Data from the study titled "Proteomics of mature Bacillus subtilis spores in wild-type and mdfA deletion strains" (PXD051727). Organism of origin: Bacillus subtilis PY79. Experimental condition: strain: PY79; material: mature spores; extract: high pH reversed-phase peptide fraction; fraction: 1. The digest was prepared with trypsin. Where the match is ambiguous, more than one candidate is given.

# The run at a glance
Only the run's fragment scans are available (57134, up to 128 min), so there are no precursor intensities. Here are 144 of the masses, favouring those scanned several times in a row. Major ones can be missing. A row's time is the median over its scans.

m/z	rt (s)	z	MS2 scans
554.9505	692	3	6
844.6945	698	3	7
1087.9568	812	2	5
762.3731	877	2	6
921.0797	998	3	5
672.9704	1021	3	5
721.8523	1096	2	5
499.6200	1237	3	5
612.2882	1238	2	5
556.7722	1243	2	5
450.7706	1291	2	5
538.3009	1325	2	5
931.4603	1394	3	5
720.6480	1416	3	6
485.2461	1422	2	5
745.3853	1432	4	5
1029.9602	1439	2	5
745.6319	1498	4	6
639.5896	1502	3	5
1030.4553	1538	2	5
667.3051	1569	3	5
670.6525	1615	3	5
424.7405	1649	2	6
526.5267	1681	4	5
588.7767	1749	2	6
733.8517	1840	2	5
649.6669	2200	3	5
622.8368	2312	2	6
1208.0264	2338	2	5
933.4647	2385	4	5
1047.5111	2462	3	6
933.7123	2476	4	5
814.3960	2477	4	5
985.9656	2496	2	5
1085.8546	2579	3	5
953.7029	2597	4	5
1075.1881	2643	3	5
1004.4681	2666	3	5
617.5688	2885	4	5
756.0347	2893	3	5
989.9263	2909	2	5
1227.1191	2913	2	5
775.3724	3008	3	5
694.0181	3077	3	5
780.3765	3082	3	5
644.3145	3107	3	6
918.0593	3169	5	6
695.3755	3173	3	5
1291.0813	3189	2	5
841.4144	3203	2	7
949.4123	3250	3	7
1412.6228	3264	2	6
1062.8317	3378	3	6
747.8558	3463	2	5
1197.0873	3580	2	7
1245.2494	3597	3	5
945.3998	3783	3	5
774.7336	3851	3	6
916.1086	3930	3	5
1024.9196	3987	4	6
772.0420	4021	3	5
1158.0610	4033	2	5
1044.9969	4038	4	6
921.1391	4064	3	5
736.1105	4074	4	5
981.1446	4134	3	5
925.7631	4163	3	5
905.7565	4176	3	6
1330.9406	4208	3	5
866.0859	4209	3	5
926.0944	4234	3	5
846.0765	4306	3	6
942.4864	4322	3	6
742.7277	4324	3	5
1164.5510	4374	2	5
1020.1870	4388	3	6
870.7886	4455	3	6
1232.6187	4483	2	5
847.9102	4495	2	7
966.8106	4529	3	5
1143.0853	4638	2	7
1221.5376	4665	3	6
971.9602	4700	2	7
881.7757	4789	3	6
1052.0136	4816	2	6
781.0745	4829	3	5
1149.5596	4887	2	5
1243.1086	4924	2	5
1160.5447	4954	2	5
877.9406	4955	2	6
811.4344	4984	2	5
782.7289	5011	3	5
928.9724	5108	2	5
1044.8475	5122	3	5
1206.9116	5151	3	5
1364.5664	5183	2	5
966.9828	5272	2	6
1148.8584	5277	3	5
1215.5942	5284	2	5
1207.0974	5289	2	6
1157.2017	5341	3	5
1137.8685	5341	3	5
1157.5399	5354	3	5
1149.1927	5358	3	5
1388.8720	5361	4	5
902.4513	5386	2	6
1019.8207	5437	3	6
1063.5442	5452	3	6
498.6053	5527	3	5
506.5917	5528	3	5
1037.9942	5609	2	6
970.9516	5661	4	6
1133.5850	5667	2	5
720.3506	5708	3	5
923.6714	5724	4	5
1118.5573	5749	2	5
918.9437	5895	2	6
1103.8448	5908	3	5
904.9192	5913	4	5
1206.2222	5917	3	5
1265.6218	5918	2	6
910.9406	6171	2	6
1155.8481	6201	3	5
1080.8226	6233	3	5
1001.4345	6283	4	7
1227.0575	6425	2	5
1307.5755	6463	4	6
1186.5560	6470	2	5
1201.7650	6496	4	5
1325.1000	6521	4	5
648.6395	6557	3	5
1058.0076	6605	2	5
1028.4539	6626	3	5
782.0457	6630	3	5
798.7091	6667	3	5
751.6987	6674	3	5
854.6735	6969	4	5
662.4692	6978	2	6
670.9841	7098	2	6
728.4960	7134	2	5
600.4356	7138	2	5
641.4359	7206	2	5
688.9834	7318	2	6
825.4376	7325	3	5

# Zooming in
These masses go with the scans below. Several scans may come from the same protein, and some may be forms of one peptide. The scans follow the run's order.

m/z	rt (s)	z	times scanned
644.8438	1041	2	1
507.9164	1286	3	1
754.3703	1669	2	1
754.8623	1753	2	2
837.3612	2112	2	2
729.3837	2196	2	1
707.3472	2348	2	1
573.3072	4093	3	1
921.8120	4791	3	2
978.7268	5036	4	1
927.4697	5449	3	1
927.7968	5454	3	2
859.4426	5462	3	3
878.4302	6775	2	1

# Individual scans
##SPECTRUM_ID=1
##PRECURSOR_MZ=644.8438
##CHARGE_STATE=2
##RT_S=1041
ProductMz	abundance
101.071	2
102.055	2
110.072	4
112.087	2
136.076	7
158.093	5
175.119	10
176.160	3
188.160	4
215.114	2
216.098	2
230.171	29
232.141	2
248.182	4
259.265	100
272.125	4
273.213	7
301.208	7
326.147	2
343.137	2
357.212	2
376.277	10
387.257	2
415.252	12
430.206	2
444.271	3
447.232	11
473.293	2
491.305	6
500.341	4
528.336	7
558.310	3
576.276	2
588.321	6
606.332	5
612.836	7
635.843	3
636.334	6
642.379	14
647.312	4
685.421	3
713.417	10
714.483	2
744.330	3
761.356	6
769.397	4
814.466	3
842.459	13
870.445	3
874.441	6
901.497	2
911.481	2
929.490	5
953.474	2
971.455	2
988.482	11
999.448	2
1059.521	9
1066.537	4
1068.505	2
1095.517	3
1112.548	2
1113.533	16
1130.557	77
Call: [TMT6plex]-ANLNAESQGR
Match confidence: firm
Interpreted peaks: 175.119 -> y1; 232.141 -> y2; 447.232 -> y4; 576.276 -> y5; 647.312 -> y6; 761.356 -> y7; 874.441 -> y8; 988.482 -> y9; 301.208 -> b1; 415.252 -> b2; 528.336 -> b3; 642.379 -> b4; 713.417 -> b5; 842.459 -> b6; 929.490 -> b7; 158.093 -> y1-NH3; 215.114 -> y2-NH3; 430.206 -> y4-NH3; 744.330 -> y7-NH3; 971.455 -> y9-NH3; 911.481 -> b7-H2O; 273.213 -> a1; 387.257 -> a2; 500.341 -> a3; 685.421 -> a5; 814.466 -> a6; 901.497 -> a7; 635.843 -> p-H2O++; 636.334 -> p-NH3++; 101.071 -> imm(Q); 102.055 -> imm(E); 112.087 -> imm(R-NH3); 230.171 -> intact tag

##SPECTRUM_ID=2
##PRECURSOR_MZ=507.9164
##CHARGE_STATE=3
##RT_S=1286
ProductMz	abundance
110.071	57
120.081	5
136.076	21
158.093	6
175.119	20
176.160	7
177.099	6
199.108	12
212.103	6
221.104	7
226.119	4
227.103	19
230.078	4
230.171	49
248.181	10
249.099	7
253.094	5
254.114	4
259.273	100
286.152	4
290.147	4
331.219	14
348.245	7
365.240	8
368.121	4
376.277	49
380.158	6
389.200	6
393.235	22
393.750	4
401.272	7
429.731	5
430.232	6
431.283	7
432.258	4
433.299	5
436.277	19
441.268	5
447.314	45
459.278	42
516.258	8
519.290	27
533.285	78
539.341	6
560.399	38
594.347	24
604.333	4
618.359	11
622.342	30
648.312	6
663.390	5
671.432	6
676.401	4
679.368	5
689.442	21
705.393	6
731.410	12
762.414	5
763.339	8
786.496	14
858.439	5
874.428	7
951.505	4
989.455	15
Call: [TMT6plex]-TQYHDDPNFR
Match confidence: firm
Interpreted peaks: 175.119 -> y1; 533.285 -> y4; 648.312 -> y5; 763.339 -> y6; 331.219 -> b1; 459.278 -> b2; 622.342 -> b3; 874.428 -> b5; 989.455 -> b6; 158.093 -> y1-NH3; 516.258 -> y4-NH3; 441.268 -> b2-H2O; 604.333 -> b3-H2O; 431.283 -> a2; 594.347 -> a3; 368.121 -> internal HDD; 110.071 -> imm(H); 120.081 -> imm(F); 136.076 -> imm(Y); 230.171 -> intact tag

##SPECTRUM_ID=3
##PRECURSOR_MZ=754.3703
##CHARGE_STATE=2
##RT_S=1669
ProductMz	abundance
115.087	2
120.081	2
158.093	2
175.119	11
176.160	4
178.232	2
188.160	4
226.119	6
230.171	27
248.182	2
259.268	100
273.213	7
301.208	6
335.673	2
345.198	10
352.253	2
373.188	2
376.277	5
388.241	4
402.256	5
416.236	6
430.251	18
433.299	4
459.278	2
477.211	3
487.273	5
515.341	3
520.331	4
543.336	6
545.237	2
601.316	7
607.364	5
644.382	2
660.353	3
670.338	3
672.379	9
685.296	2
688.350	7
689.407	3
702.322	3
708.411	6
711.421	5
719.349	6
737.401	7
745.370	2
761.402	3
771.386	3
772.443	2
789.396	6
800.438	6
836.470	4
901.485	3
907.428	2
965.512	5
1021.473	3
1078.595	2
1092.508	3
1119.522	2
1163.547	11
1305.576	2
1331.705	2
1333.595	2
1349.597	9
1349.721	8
Call: [TMT6plex]-DAANSTPQFGDR
Match confidence: firm
Interpreted peaks: 175.119 -> y1; 719.349 -> y6; 907.428 -> y8; 1021.473 -> y9; 1092.508 -> y10; 1163.547 -> y11; 345.198 -> b1; 416.236 -> b2; 487.273 -> b3; 601.316 -> b4; 688.350 -> b5; 789.396 -> b6; 158.093 -> y1-NH3; 477.211 -> y4-NH3; 702.322 -> y6-NH3; 670.338 -> b5-H2O; 771.386 -> b6-H2O; 388.241 -> a2; 459.278 -> a3; 660.353 -> a5; 761.402 -> a6; 745.370 -> p-H2O++; 373.188 -> internal PQF; 545.237 -> internal PQFGD; 120.081 -> imm(F); 230.171 -> intact tag
Likely co-fragmented peptide: [TMT6plex]-AEIEQTSSGK[TMT6plex], 2+, precursor 754.43. Ions: 376.277 -> y1; 430.251 -> b2; 433.299 -> y2; 520.331 -> y3; 543.336 -> b3; 607.364 -> y4; 672.379 -> b4; 708.411 -> y5; 800.438 -> b5; 836.470 -> y6; 901.485 -> b6; 965.512 -> y7; 1078.595 -> y8

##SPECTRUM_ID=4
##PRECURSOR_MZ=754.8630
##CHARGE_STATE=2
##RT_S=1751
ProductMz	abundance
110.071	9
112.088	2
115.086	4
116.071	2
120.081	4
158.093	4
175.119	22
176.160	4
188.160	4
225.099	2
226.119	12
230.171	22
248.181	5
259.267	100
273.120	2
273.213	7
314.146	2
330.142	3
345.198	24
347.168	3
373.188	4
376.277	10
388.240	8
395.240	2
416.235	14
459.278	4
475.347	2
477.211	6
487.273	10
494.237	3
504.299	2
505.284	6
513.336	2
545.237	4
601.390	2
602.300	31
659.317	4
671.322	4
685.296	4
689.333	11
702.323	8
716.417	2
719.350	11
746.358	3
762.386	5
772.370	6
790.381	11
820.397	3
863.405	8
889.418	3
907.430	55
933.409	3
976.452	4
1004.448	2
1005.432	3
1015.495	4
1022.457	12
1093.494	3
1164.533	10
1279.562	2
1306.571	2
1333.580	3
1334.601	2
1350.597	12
Relative to scan 3, the neutral mass is about 0.99 Da heavier. The peaks in common include scan 3's b1, b2, b3, y1, y6 and y8. Shifted by that mass: scan 3's b4 to 602.300, b5 to 689.333, b6 to 790.381, y9 to 1022.457, y10 to 1093.494.
Call: [TMT6plex]-DAAN[Deamidated]STPQFGDR
Match confidence: firm
Interpreted peaks: 175.119 -> y1; 347.168 -> y3; 494.237 -> y4; 719.350 -> y6; 820.397 -> y7; 907.430 -> y8; 1022.457 -> y9; 1093.494 -> y10; 1164.533 -> y11; 345.198 -> b1; 416.235 -> b2; 487.273 -> b3; 602.300 -> b4; 689.333 -> b5; 790.381 -> b6; 1015.495 -> b8; 1334.601 -> b11; 158.093 -> y1-NH3; 273.120 -> y2-NH3; 330.142 -> y3-NH3; 477.211 -> y4-NH3; 702.323 -> y6-NH3; 889.418 -> y8-H2O; 1004.448 -> y9-H2O; 1005.432 -> y9-NH3; 671.322 -> b5-H2O; 772.370 -> b6-H2O; 388.240 -> a2; 459.278 -> a3; 762.386 -> a6; 746.358 -> p-NH3++; 226.119 -> internal PQ; 373.188 -> internal PQF; 545.237 -> internal PQFGD; 112.088 -> imm(R-NH3); 120.081 -> imm(F); 230.171 -> intact tag

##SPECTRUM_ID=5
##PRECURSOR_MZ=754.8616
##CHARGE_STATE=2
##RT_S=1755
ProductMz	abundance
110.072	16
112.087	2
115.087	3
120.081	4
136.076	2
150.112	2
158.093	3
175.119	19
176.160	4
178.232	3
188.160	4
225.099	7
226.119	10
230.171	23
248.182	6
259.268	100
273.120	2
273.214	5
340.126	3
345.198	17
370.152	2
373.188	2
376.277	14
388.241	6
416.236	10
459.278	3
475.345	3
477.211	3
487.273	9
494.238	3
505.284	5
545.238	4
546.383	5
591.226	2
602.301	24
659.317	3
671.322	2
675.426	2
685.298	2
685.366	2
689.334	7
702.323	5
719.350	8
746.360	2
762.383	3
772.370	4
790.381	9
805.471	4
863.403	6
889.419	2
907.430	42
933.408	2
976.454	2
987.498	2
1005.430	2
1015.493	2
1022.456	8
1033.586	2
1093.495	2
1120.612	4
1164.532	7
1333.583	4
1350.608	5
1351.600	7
The same precursor as scan 4 and at about the same time. Shared peaks include scan 4's b8, y1, y4, y6, y8, y9, y10 and y11.
Call: [TMT6plex]-DAAN[Deamidated]STPQFGDR
Match confidence: firm
Interpreted peaks: 175.119 -> y1; 494.238 -> y4; 719.350 -> y6; 907.430 -> y8; 1022.456 -> y9; 1093.495 -> y10; 1164.532 -> y11; 345.198 -> b1; 416.236 -> b2; 487.273 -> b3; 602.301 -> b4; 689.334 -> b5; 790.381 -> b6; 1015.493 -> b8; 158.093 -> y1-NH3; 273.120 -> y2-NH3; 477.211 -> y4-NH3; 702.323 -> y6-NH3; 889.419 -> y8-H2O; 1005.430 -> y9-NH3; 671.322 -> b5-H2O; 772.370 -> b6-H2O; 388.241 -> a2; 459.278 -> a3; 762.383 -> a6; 987.498 -> a8; 226.119 -> internal PQ; 373.188 -> internal PQF; 545.238 -> internal PQFGD; 112.087 -> imm(R-NH3); 120.081 -> imm(F); 230.171 -> intact tag

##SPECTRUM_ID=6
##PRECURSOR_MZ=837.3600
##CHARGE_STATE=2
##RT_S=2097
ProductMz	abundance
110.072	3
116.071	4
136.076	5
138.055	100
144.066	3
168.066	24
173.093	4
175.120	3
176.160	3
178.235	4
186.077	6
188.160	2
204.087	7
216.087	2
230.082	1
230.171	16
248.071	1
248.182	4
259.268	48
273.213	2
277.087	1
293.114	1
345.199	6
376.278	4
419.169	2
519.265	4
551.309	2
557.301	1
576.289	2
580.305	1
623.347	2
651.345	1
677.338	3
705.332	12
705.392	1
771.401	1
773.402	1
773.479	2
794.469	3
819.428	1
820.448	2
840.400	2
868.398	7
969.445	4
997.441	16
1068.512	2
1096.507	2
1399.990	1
Call: [TMT6plex]-SSDGEYEVSC[Carbamidomethyl]GTGP
Match confidence: firm
Interpreted peaks: 116.071 -> y1; 173.093 -> y2; 519.265 -> b3; 576.289 -> b4; 705.332 -> b5; 868.398 -> b6; 997.441 -> b7; 1096.507 -> b8; 677.338 -> a5; 840.400 -> a6; 969.445 -> a7; 1068.512 -> a8; 136.076 -> imm(Y); 230.171 -> intact tag

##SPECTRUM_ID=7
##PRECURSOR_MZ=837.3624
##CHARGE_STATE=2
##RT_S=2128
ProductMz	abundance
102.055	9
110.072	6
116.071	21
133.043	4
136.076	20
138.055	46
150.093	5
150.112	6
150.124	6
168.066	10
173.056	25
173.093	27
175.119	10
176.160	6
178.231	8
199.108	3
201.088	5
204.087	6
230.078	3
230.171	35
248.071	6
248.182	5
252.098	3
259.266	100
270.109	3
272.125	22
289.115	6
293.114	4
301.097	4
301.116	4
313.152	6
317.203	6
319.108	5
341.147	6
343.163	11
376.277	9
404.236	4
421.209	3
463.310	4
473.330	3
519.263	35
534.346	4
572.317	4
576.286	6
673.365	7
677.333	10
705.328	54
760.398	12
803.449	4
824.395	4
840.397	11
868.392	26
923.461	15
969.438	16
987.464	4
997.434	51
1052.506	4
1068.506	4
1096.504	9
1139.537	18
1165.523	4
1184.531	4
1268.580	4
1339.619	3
Same precursor as scan 6. The peaks in common include that scan's b3, b4, b5, b6, b7, b8, y1 and y2.
Call: [TMT6plex]-SSDGEYEVSC[Carbamidomethyl]GTGP
Match confidence: firm
Interpreted peaks: 116.071 -> y1; 173.093 -> y2; 317.203 -> b1; 404.236 -> b2; 519.263 -> b3; 576.286 -> b4; 705.328 -> b5; 868.392 -> b6; 997.434 -> b7; 1096.504 -> b8; 313.152 -> y4-H2O; 1165.523 -> b9-H2O; 677.333 -> a5; 840.397 -> a6; 969.438 -> a7; 1068.506 -> a8; 301.097 -> internal C[Carbamidomethyl]GT-H2O; 319.108 -> internal C[Carbamidomethyl]GT; 102.055 -> imm(E); 133.043 -> imm(C(cam)); 136.076 -> imm(Y); 230.171 -> intact tag

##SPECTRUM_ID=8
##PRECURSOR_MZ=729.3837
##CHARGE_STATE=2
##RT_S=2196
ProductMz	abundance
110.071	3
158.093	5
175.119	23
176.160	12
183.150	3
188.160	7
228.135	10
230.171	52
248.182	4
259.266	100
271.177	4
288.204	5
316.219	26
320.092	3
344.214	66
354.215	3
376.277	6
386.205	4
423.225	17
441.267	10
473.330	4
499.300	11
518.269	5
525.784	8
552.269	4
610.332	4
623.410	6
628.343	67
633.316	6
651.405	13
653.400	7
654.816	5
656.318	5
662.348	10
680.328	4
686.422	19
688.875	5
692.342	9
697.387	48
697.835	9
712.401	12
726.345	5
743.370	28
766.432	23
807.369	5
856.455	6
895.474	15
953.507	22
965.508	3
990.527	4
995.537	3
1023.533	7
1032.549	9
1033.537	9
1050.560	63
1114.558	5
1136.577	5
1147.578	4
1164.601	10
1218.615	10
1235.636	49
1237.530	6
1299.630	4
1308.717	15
Call: [TMT6plex]-NPPIN[Deamidated]EQM[Oxidation]LR
Match confidence: firm
Interpreted peaks: 175.119 -> y1; 288.204 -> y2; 692.342 -> y5; 807.369 -> y6; 1114.558 -> y9; 344.214 -> b1; 441.267 -> b2; 651.405 -> b4; 766.432 -> b5; 895.474 -> b6; 1023.533 -> b7; 158.093 -> y1-NH3; 271.177 -> y2-NH3; 499.300 -> y4-CH4SO; 628.343 -> y5-CH4SO; 743.370 -> y6-CH4SO; 856.455 -> y7-CH4SO; 953.507 -> y8-CH4SO; 1050.560 -> y9-CH4SO; 316.219 -> a1; 623.410 -> a4; 995.537 -> a7; 697.387 -> p-CH4SO++; 423.225 -> internal PPIN[Deamidated]; 552.269 -> internal PPIN[Deamidated]E; 680.328 -> internal PPIN[Deamidated]EQ; 230.171 -> intact tag

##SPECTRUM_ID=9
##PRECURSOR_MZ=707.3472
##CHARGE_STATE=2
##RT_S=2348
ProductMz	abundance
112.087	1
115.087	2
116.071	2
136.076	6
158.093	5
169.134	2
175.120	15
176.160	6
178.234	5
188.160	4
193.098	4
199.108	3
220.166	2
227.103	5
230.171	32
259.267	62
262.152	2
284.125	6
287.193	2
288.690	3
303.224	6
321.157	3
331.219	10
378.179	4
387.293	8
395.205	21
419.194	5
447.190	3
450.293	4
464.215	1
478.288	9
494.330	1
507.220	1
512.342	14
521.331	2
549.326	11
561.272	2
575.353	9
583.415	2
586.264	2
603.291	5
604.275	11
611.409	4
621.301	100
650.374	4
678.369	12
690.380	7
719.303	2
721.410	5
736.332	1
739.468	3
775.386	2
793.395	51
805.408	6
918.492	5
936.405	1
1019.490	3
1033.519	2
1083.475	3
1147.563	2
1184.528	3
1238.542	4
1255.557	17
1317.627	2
Call: [TMT6plex]-TFAEDPEGYR
Match confidence: firm
Interpreted peaks: 175.120 -> y1; 395.205 -> y3; 621.301 -> y5; 736.332 -> y6; 936.405 -> y8; 1083.475 -> y9; 331.219 -> b1; 478.288 -> b2; 549.326 -> b3; 678.369 -> b4; 793.395 -> b5; 1019.490 -> b7; 158.093 -> y1-NH3; 321.157 -> y2-NH3; 378.179 -> y3-NH3; 507.220 -> y4-NH3; 603.291 -> y5-H2O; 604.275 -> y5-NH3; 719.303 -> y6-NH3; 775.386 -> b5-H2O; 303.224 -> a1; 450.293 -> a2; 521.331 -> a3; 650.374 -> a4; 199.108 -> internal PE-CO; 227.103 -> internal PE; 284.125 -> internal PEG; 447.190 -> internal PEGY; 112.087 -> imm(R-NH3); 136.076 -> imm(Y); 230.171 -> intact tag

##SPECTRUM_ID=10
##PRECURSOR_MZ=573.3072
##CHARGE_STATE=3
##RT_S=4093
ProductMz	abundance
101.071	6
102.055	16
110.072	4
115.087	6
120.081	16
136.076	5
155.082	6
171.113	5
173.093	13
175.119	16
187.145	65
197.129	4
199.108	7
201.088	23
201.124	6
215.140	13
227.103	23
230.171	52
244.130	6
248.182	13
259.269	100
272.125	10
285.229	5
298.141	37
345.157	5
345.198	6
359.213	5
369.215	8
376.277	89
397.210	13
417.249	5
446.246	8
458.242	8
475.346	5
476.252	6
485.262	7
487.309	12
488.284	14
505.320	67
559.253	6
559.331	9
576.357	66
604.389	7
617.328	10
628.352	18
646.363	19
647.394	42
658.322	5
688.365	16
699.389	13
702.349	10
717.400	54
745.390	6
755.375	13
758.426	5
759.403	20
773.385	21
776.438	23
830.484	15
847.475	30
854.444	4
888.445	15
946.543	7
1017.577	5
Call: [TMT6plex]-ESLSALEAAEAIER
Match confidence: firm
Interpreted peaks: 175.119 -> y1; 417.249 -> y3; 488.284 -> y4; 617.328 -> y5; 688.365 -> y6; 759.403 -> y7; 888.445 -> y8; 359.213 -> b1; 446.246 -> b2; 559.331 -> b3; 646.363 -> b4; 717.400 -> b5; 830.484 -> b6; 628.352 -> b4-H2O; 699.389 -> b5-H2O; 272.125 -> internal EAA; 102.055 -> imm(E); 230.171 -> intact tag

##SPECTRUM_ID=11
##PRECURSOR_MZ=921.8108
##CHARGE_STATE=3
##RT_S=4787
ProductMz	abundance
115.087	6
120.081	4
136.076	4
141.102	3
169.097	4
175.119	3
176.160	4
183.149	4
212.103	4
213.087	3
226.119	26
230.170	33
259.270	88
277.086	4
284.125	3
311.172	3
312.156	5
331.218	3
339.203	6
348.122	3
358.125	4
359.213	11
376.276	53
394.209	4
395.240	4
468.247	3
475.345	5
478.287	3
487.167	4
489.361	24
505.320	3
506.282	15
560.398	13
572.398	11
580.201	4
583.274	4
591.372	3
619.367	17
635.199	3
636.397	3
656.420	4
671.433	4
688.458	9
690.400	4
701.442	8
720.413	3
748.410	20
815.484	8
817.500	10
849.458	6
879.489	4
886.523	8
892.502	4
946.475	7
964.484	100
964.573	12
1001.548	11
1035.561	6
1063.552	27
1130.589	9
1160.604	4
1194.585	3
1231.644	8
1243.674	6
Call: [TMT6plex]-EFLETDVPAPQIEDANEM[Oxidation]LK[TMT6plex]
Match confidence: firm
Interpreted peaks: 376.276 -> y1; 489.361 -> y2; 636.397 -> y3; 879.489 -> y5; 1194.585 -> y8; 359.213 -> b1; 506.282 -> b2; 619.367 -> b3; 748.410 -> b4; 849.458 -> b5; 964.484 -> b6; 1063.552 -> b7; 1160.604 -> b8; 1231.644 -> b9; 572.398 -> y3-CH4SO; 701.442 -> y4-CH4SO; 815.484 -> y5-CH4SO; 886.523 -> y6-CH4SO; 1001.548 -> y7-CH4SO; 1130.589 -> y8-CH4SO; 1243.674 -> y9-CH4SO; 946.475 -> b6-H2O; 331.218 -> a1; 478.287 -> a2; 591.372 -> a3; 720.413 -> a4; 1035.561 -> a7; 141.102 -> internal PA-CO; 169.097 -> internal PA; 226.119 -> internal PQ; 277.086 -> internal EM[Oxidation]; 312.156 -> internal DVP; 339.203 -> internal PQI; 394.209 -> internal PAPQ; 468.247 -> internal PQIE; 583.274 -> internal PQIED; 120.081 -> imm(F); 230.170 -> intact tag

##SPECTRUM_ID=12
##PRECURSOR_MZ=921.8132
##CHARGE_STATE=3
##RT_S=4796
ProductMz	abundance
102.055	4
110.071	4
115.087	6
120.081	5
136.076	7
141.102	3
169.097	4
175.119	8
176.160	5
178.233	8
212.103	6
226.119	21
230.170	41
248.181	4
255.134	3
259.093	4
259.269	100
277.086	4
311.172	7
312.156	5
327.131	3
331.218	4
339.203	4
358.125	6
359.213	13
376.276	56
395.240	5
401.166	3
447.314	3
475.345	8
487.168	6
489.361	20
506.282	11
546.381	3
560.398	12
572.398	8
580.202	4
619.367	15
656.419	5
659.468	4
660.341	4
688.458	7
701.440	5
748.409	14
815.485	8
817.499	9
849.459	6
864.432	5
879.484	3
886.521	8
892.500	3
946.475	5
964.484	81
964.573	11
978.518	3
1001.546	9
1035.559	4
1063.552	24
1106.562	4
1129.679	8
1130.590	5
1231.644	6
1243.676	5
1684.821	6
Same precursor as scan 11 and at about the same time. The peaks in common include that scan's b4, b5, b6, b7, b9, y1, y2 and y5.
Call: [TMT6plex]-EFLETDVPAPQIEDANEM[Oxidation]LK[TMT6plex]
Match confidence: firm
Interpreted peaks: 376.276 -> y1; 489.361 -> y2; 879.484 -> y5; 359.213 -> b1; 506.282 -> b2; 619.367 -> b3; 748.409 -> b4; 849.459 -> b5; 964.484 -> b6; 1063.552 -> b7; 1231.644 -> b9; 572.398 -> y3-CH4SO; 701.440 -> y4-CH4SO; 815.485 -> y5-CH4SO; 886.521 -> y6-CH4SO; 1001.546 -> y7-CH4SO; 1130.590 -> y8-CH4SO; 1243.676 -> y9-CH4SO; 946.475 -> b6-H2O; 331.218 -> a1; 1035.559 -> a7; 312.156 -> internal DVP; 339.203 -> internal PQI; 102.055 -> imm(E); 120.081 -> imm(F); 230.170 -> intact tag

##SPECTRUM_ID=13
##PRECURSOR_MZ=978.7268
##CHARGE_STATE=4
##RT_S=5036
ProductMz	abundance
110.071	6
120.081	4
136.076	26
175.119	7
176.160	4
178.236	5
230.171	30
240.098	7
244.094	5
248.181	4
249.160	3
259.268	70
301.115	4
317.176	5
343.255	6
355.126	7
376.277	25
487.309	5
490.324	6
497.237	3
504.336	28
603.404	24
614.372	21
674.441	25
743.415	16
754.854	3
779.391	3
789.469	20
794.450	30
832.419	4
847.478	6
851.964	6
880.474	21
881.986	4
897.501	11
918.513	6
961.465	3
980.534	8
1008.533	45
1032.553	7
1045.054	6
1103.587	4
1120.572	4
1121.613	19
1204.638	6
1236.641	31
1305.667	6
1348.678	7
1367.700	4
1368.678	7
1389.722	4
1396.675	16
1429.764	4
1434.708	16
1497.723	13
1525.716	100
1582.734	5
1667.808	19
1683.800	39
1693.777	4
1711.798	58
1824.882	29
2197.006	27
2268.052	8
Call: [TMT6plex]-GIVDEHQIDC[Carbamidomethyl]EWIEQDAYLYTANEN[Deamidated]AVQK[TMT6plex] with an M+1 precursor
Match confidence: good
Interpreted peaks: 376.277 -> y1; 504.336 -> y2; 603.404 -> y3; 674.441 -> y4; 789.469 -> y5; 918.513 -> y6; 1032.553 -> y7; 1103.587 -> y8; 1204.638 -> y9; 1367.700 -> y10; 614.372 -> b4; 743.415 -> b5; 880.474 -> b6; 1008.533 -> b7; 1121.613 -> b8; 1236.641 -> b9; 1396.675 -> b10; 1525.716 -> b11; 1711.798 -> b12; 1824.882 -> b13; 2197.006 -> b16; 2268.052 -> b17; 487.309 -> y2-NH3; 754.854 -> b11-NH3++; 1693.777 -> b12-H2O; 980.534 -> a7; 1368.678 -> a10; 1497.723 -> a11; 1683.800 -> a12; 244.094 -> internal QD; 110.071 -> imm(H); 136.076 -> imm(Y); 230.171 -> intact tag

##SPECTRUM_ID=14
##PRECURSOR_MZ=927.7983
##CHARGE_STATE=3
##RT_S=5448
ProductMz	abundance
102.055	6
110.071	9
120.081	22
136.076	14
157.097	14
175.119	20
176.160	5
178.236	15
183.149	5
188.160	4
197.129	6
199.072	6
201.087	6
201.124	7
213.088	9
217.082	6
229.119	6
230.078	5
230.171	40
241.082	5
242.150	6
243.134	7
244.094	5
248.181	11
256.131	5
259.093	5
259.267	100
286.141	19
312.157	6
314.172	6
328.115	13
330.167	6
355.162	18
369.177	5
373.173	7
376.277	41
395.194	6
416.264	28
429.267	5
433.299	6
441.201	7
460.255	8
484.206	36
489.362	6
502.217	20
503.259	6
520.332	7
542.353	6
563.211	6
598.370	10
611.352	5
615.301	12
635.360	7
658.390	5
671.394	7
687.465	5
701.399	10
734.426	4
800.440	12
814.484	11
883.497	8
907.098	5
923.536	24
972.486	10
Call: [TMT6plex]-QAIEEN[Deamidated]GLTFGGEN[Deamidated]ADFVVVGIDR
Match confidence: speculative
Alternative assignments: [TMT6plex]-QAIEEN[Deamidated]GLTFGGENADFVVVGIDR with an M+1 precursor, speculative
Either deamidation, or the instrument picked a heavier isotope.
Interpreted peaks (first sequence): 175.119 -> y1; 460.255 -> y4; 658.390 -> y6; 429.267 -> b2; 542.353 -> b3; 671.394 -> b4; 800.440 -> b5; 972.486 -> b7; 102.055 -> imm(E); 120.081 -> imm(F); 230.171 -> intact tag

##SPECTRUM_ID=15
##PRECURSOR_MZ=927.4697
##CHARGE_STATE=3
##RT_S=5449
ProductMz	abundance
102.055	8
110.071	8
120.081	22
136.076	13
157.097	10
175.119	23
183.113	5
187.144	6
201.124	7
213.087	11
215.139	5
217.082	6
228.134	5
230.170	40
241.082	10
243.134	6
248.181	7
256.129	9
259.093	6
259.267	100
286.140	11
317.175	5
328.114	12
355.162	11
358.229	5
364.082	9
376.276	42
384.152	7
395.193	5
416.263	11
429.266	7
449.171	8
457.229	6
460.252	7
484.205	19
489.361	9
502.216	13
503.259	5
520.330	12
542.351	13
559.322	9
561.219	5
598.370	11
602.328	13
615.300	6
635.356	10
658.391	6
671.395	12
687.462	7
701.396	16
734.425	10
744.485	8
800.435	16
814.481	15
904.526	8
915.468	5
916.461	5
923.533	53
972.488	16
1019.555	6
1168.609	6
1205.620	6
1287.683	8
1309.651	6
Call: [TMT6plex]-QAIEEN[Deamidated]GLTFGGENADFVVVGIDR
Match confidence: firm
Interpreted peaks: 175.119 -> y1; 460.252 -> y4; 559.322 -> y5; 658.391 -> y6; 904.526 -> y8; 1019.555 -> y9; 358.229 -> b1; 429.266 -> b2; 542.351 -> b3; 671.395 -> b4; 800.435 -> b5; 915.468 -> b6; 972.488 -> b7; 1168.609 -> b9-H2O; 286.140 -> internal N[Deamidated]GL; 102.055 -> imm(E); 120.081 -> imm(F); 230.170 -> intact tag

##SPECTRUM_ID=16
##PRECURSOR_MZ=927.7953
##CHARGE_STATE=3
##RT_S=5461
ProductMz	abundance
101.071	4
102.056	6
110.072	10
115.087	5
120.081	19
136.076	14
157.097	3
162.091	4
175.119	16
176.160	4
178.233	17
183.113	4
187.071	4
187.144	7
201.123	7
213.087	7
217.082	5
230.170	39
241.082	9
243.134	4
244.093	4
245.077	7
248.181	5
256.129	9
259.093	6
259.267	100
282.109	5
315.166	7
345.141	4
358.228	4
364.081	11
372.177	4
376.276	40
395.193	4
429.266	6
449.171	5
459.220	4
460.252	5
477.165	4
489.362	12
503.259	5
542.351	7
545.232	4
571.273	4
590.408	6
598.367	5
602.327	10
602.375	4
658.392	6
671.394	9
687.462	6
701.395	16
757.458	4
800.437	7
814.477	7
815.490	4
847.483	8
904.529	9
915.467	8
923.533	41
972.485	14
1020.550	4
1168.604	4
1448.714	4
Relative to scan 15, the neutral mass is about 0.98 Da heavier. Shared peaks include scan 15's b4, b5, b6, b7, y1, y4, y6 and y8.
Call: [TMT6plex]-QAIEEN[Deamidated]GLTFGGEN[Deamidated]ADFVVVGIDR
Match confidence: good
Interpreted peaks: 175.119 -> y1; 460.252 -> y4; 658.392 -> y6; 757.458 -> y7; 904.529 -> y8; 1448.714 -> y14; 358.228 -> b1; 429.266 -> b2; 542.351 -> b3; 671.394 -> b4; 800.437 -> b5; 915.467 -> b6; 972.485 -> b7; 1168.604 -> b9-H2O; 101.071 -> imm(Q); 102.056 -> imm(E); 120.081 -> imm(F); 230.170 -> intact tag

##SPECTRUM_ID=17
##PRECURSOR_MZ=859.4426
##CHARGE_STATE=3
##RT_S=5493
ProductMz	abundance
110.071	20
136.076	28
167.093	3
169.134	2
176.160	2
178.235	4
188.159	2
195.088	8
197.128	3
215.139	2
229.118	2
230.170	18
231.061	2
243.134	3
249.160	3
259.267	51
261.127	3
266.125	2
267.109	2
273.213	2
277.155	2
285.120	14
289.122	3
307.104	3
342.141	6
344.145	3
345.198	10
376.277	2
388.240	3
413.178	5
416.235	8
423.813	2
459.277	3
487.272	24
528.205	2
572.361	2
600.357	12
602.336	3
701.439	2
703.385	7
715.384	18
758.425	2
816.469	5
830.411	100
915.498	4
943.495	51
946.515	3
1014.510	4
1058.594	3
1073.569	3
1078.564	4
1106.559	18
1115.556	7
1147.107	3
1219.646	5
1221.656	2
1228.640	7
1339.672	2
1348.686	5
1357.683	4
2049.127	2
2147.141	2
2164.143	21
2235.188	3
Call: [TMT6plex]-DAALDDLYLELTK[TMT6plex]EDAGHE
Match confidence: firm
Interpreted peaks: 285.120 -> y2; 342.141 -> y3; 413.178 -> y4; 528.205 -> y5; 1014.510 -> y7; 1115.556 -> y8; 1228.640 -> y9; 1357.683 -> y10; 345.198 -> b1; 416.235 -> b2; 487.272 -> b3; 600.357 -> b4; 715.384 -> b5; 830.411 -> b6; 943.495 -> b7; 1106.559 -> b8; 1219.646 -> b9; 1348.686 -> b10; 2049.127 -> b14; 2164.143 -> b15; 2235.188 -> b16; 267.109 -> y2-H2O; 1339.672 -> y10-H2O; 1073.569 -> b15-H2O++; 388.240 -> a2; 459.277 -> a3; 572.361 -> a4; 915.498 -> a7; 1078.564 -> a8; 167.093 -> internal GH-CO; 195.088 -> internal GH; 197.128 -> internal LT-H2O; 215.139 -> internal LT; 229.118 -> internal LD; 231.061 -> internal DD; 243.134 -> internal LE; 249.160 -> internal LY-CO; 266.125 -> internal AGH; 277.155 -> internal LY; 344.145 -> internal LDD; 602.336 -> internal K[TMT6plex]ED; 701.439 -> internal ELTK[TMT6plex]; 703.385 -> internal TK[TMT6plex]ED; 110.071 -> imm(H); 136.076 -> imm(Y); 230.170 -> intact tag

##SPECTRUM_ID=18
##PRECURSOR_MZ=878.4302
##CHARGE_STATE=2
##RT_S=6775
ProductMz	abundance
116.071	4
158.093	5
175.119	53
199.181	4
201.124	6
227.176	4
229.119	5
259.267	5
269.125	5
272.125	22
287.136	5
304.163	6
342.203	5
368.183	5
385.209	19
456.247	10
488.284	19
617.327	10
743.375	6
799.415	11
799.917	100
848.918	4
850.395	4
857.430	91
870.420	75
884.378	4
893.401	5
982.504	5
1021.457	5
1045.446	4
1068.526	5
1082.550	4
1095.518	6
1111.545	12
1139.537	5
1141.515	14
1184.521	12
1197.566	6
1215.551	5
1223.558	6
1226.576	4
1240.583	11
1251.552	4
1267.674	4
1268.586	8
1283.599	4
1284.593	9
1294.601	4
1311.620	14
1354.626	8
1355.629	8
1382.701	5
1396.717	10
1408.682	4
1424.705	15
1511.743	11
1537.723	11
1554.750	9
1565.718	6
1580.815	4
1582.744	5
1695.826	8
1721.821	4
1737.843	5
Call: [TMT6plex]-ESLSALEAAEAIER with a calcium ion in place of two protons (+37.947 Da) (unlocalised)
Match confidence: tentative
Interpreted peaks: 175.119 -> y1; 304.163 -> y2; 488.284 -> y4; 617.327 -> y5; 1068.526 -> b8; 1139.537 -> b9; 1268.586 -> b10; 158.093 -> y1-NH3; 287.136 -> y2-NH3; 272.125 -> internal EAA; 385.209 -> internal ALEA

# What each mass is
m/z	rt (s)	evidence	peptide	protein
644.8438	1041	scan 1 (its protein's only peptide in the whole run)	[TMT6plex]-ANLNAESQGR	CatBsu (or a close relative) (rests on one peptide)
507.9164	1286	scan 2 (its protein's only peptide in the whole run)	[TMT6plex]-TQYHDDPNFR	ykzP (rests on one peptide)
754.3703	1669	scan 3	[TMT6plex]-DAANSTPQFGDR	hemB
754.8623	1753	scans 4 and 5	[TMT6plex]-DAAN[Deamidated]STPQFGDR	hemB
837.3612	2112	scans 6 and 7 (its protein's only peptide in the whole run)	[TMT6plex]-SSDGEYEVSC[Carbamidomethyl]GTGP	yjcN (rests on one peptide)
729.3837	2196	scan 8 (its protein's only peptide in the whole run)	[TMT6plex]-NPPIN[Deamidated]EQM[Oxidation]LR	yneF (rests on one peptide)
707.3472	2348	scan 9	[TMT6plex]-TFAEDPEGYR	ecsA
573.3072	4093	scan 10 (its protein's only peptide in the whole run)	[TMT6plex]-ESLSALEAAEAIER	glxK (rests on one peptide)
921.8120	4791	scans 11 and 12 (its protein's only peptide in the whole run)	[TMT6plex]-EFLETDVPAPQIEDANEM[Oxidation]LK[TMT6plex]	purL (rests on one peptide)
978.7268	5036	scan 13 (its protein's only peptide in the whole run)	[TMT6plex]-GIVDEHQIDC[Carbamidomethyl]EWIEQDAYLYTANEN[Deamidated]AVQK[TMT6plex] with an M+1 precursor	yhfW (rests on one peptide)
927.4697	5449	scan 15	[TMT6plex]-QAIEEN[Deamidated]GLTFGGENADFVVVGIDR	yutF
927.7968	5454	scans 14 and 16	[TMT6plex]-QAIEEN[Deamidated]GLTFGGEN[Deamidated]ADFVVVGIDR	yutF
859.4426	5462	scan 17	[TMT6plex]-DAALDDLYLELTK[TMT6plex]EDAGHE	ecsA
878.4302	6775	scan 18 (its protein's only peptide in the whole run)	[TMT6plex]-ESLSALEAAEAIER plus a calcium ion in place of two protons (+37.947 Da), site not determined (only a guess)	glxK, if the peptide is right (rests on one peptide)

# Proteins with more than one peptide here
- Scans 9 and 17: 2 peptides of ABC-type transporter ATP-binding protein EcsA (ecsA, P55339). These scans cover residues 66-75 and 229-247 of its 247 residues.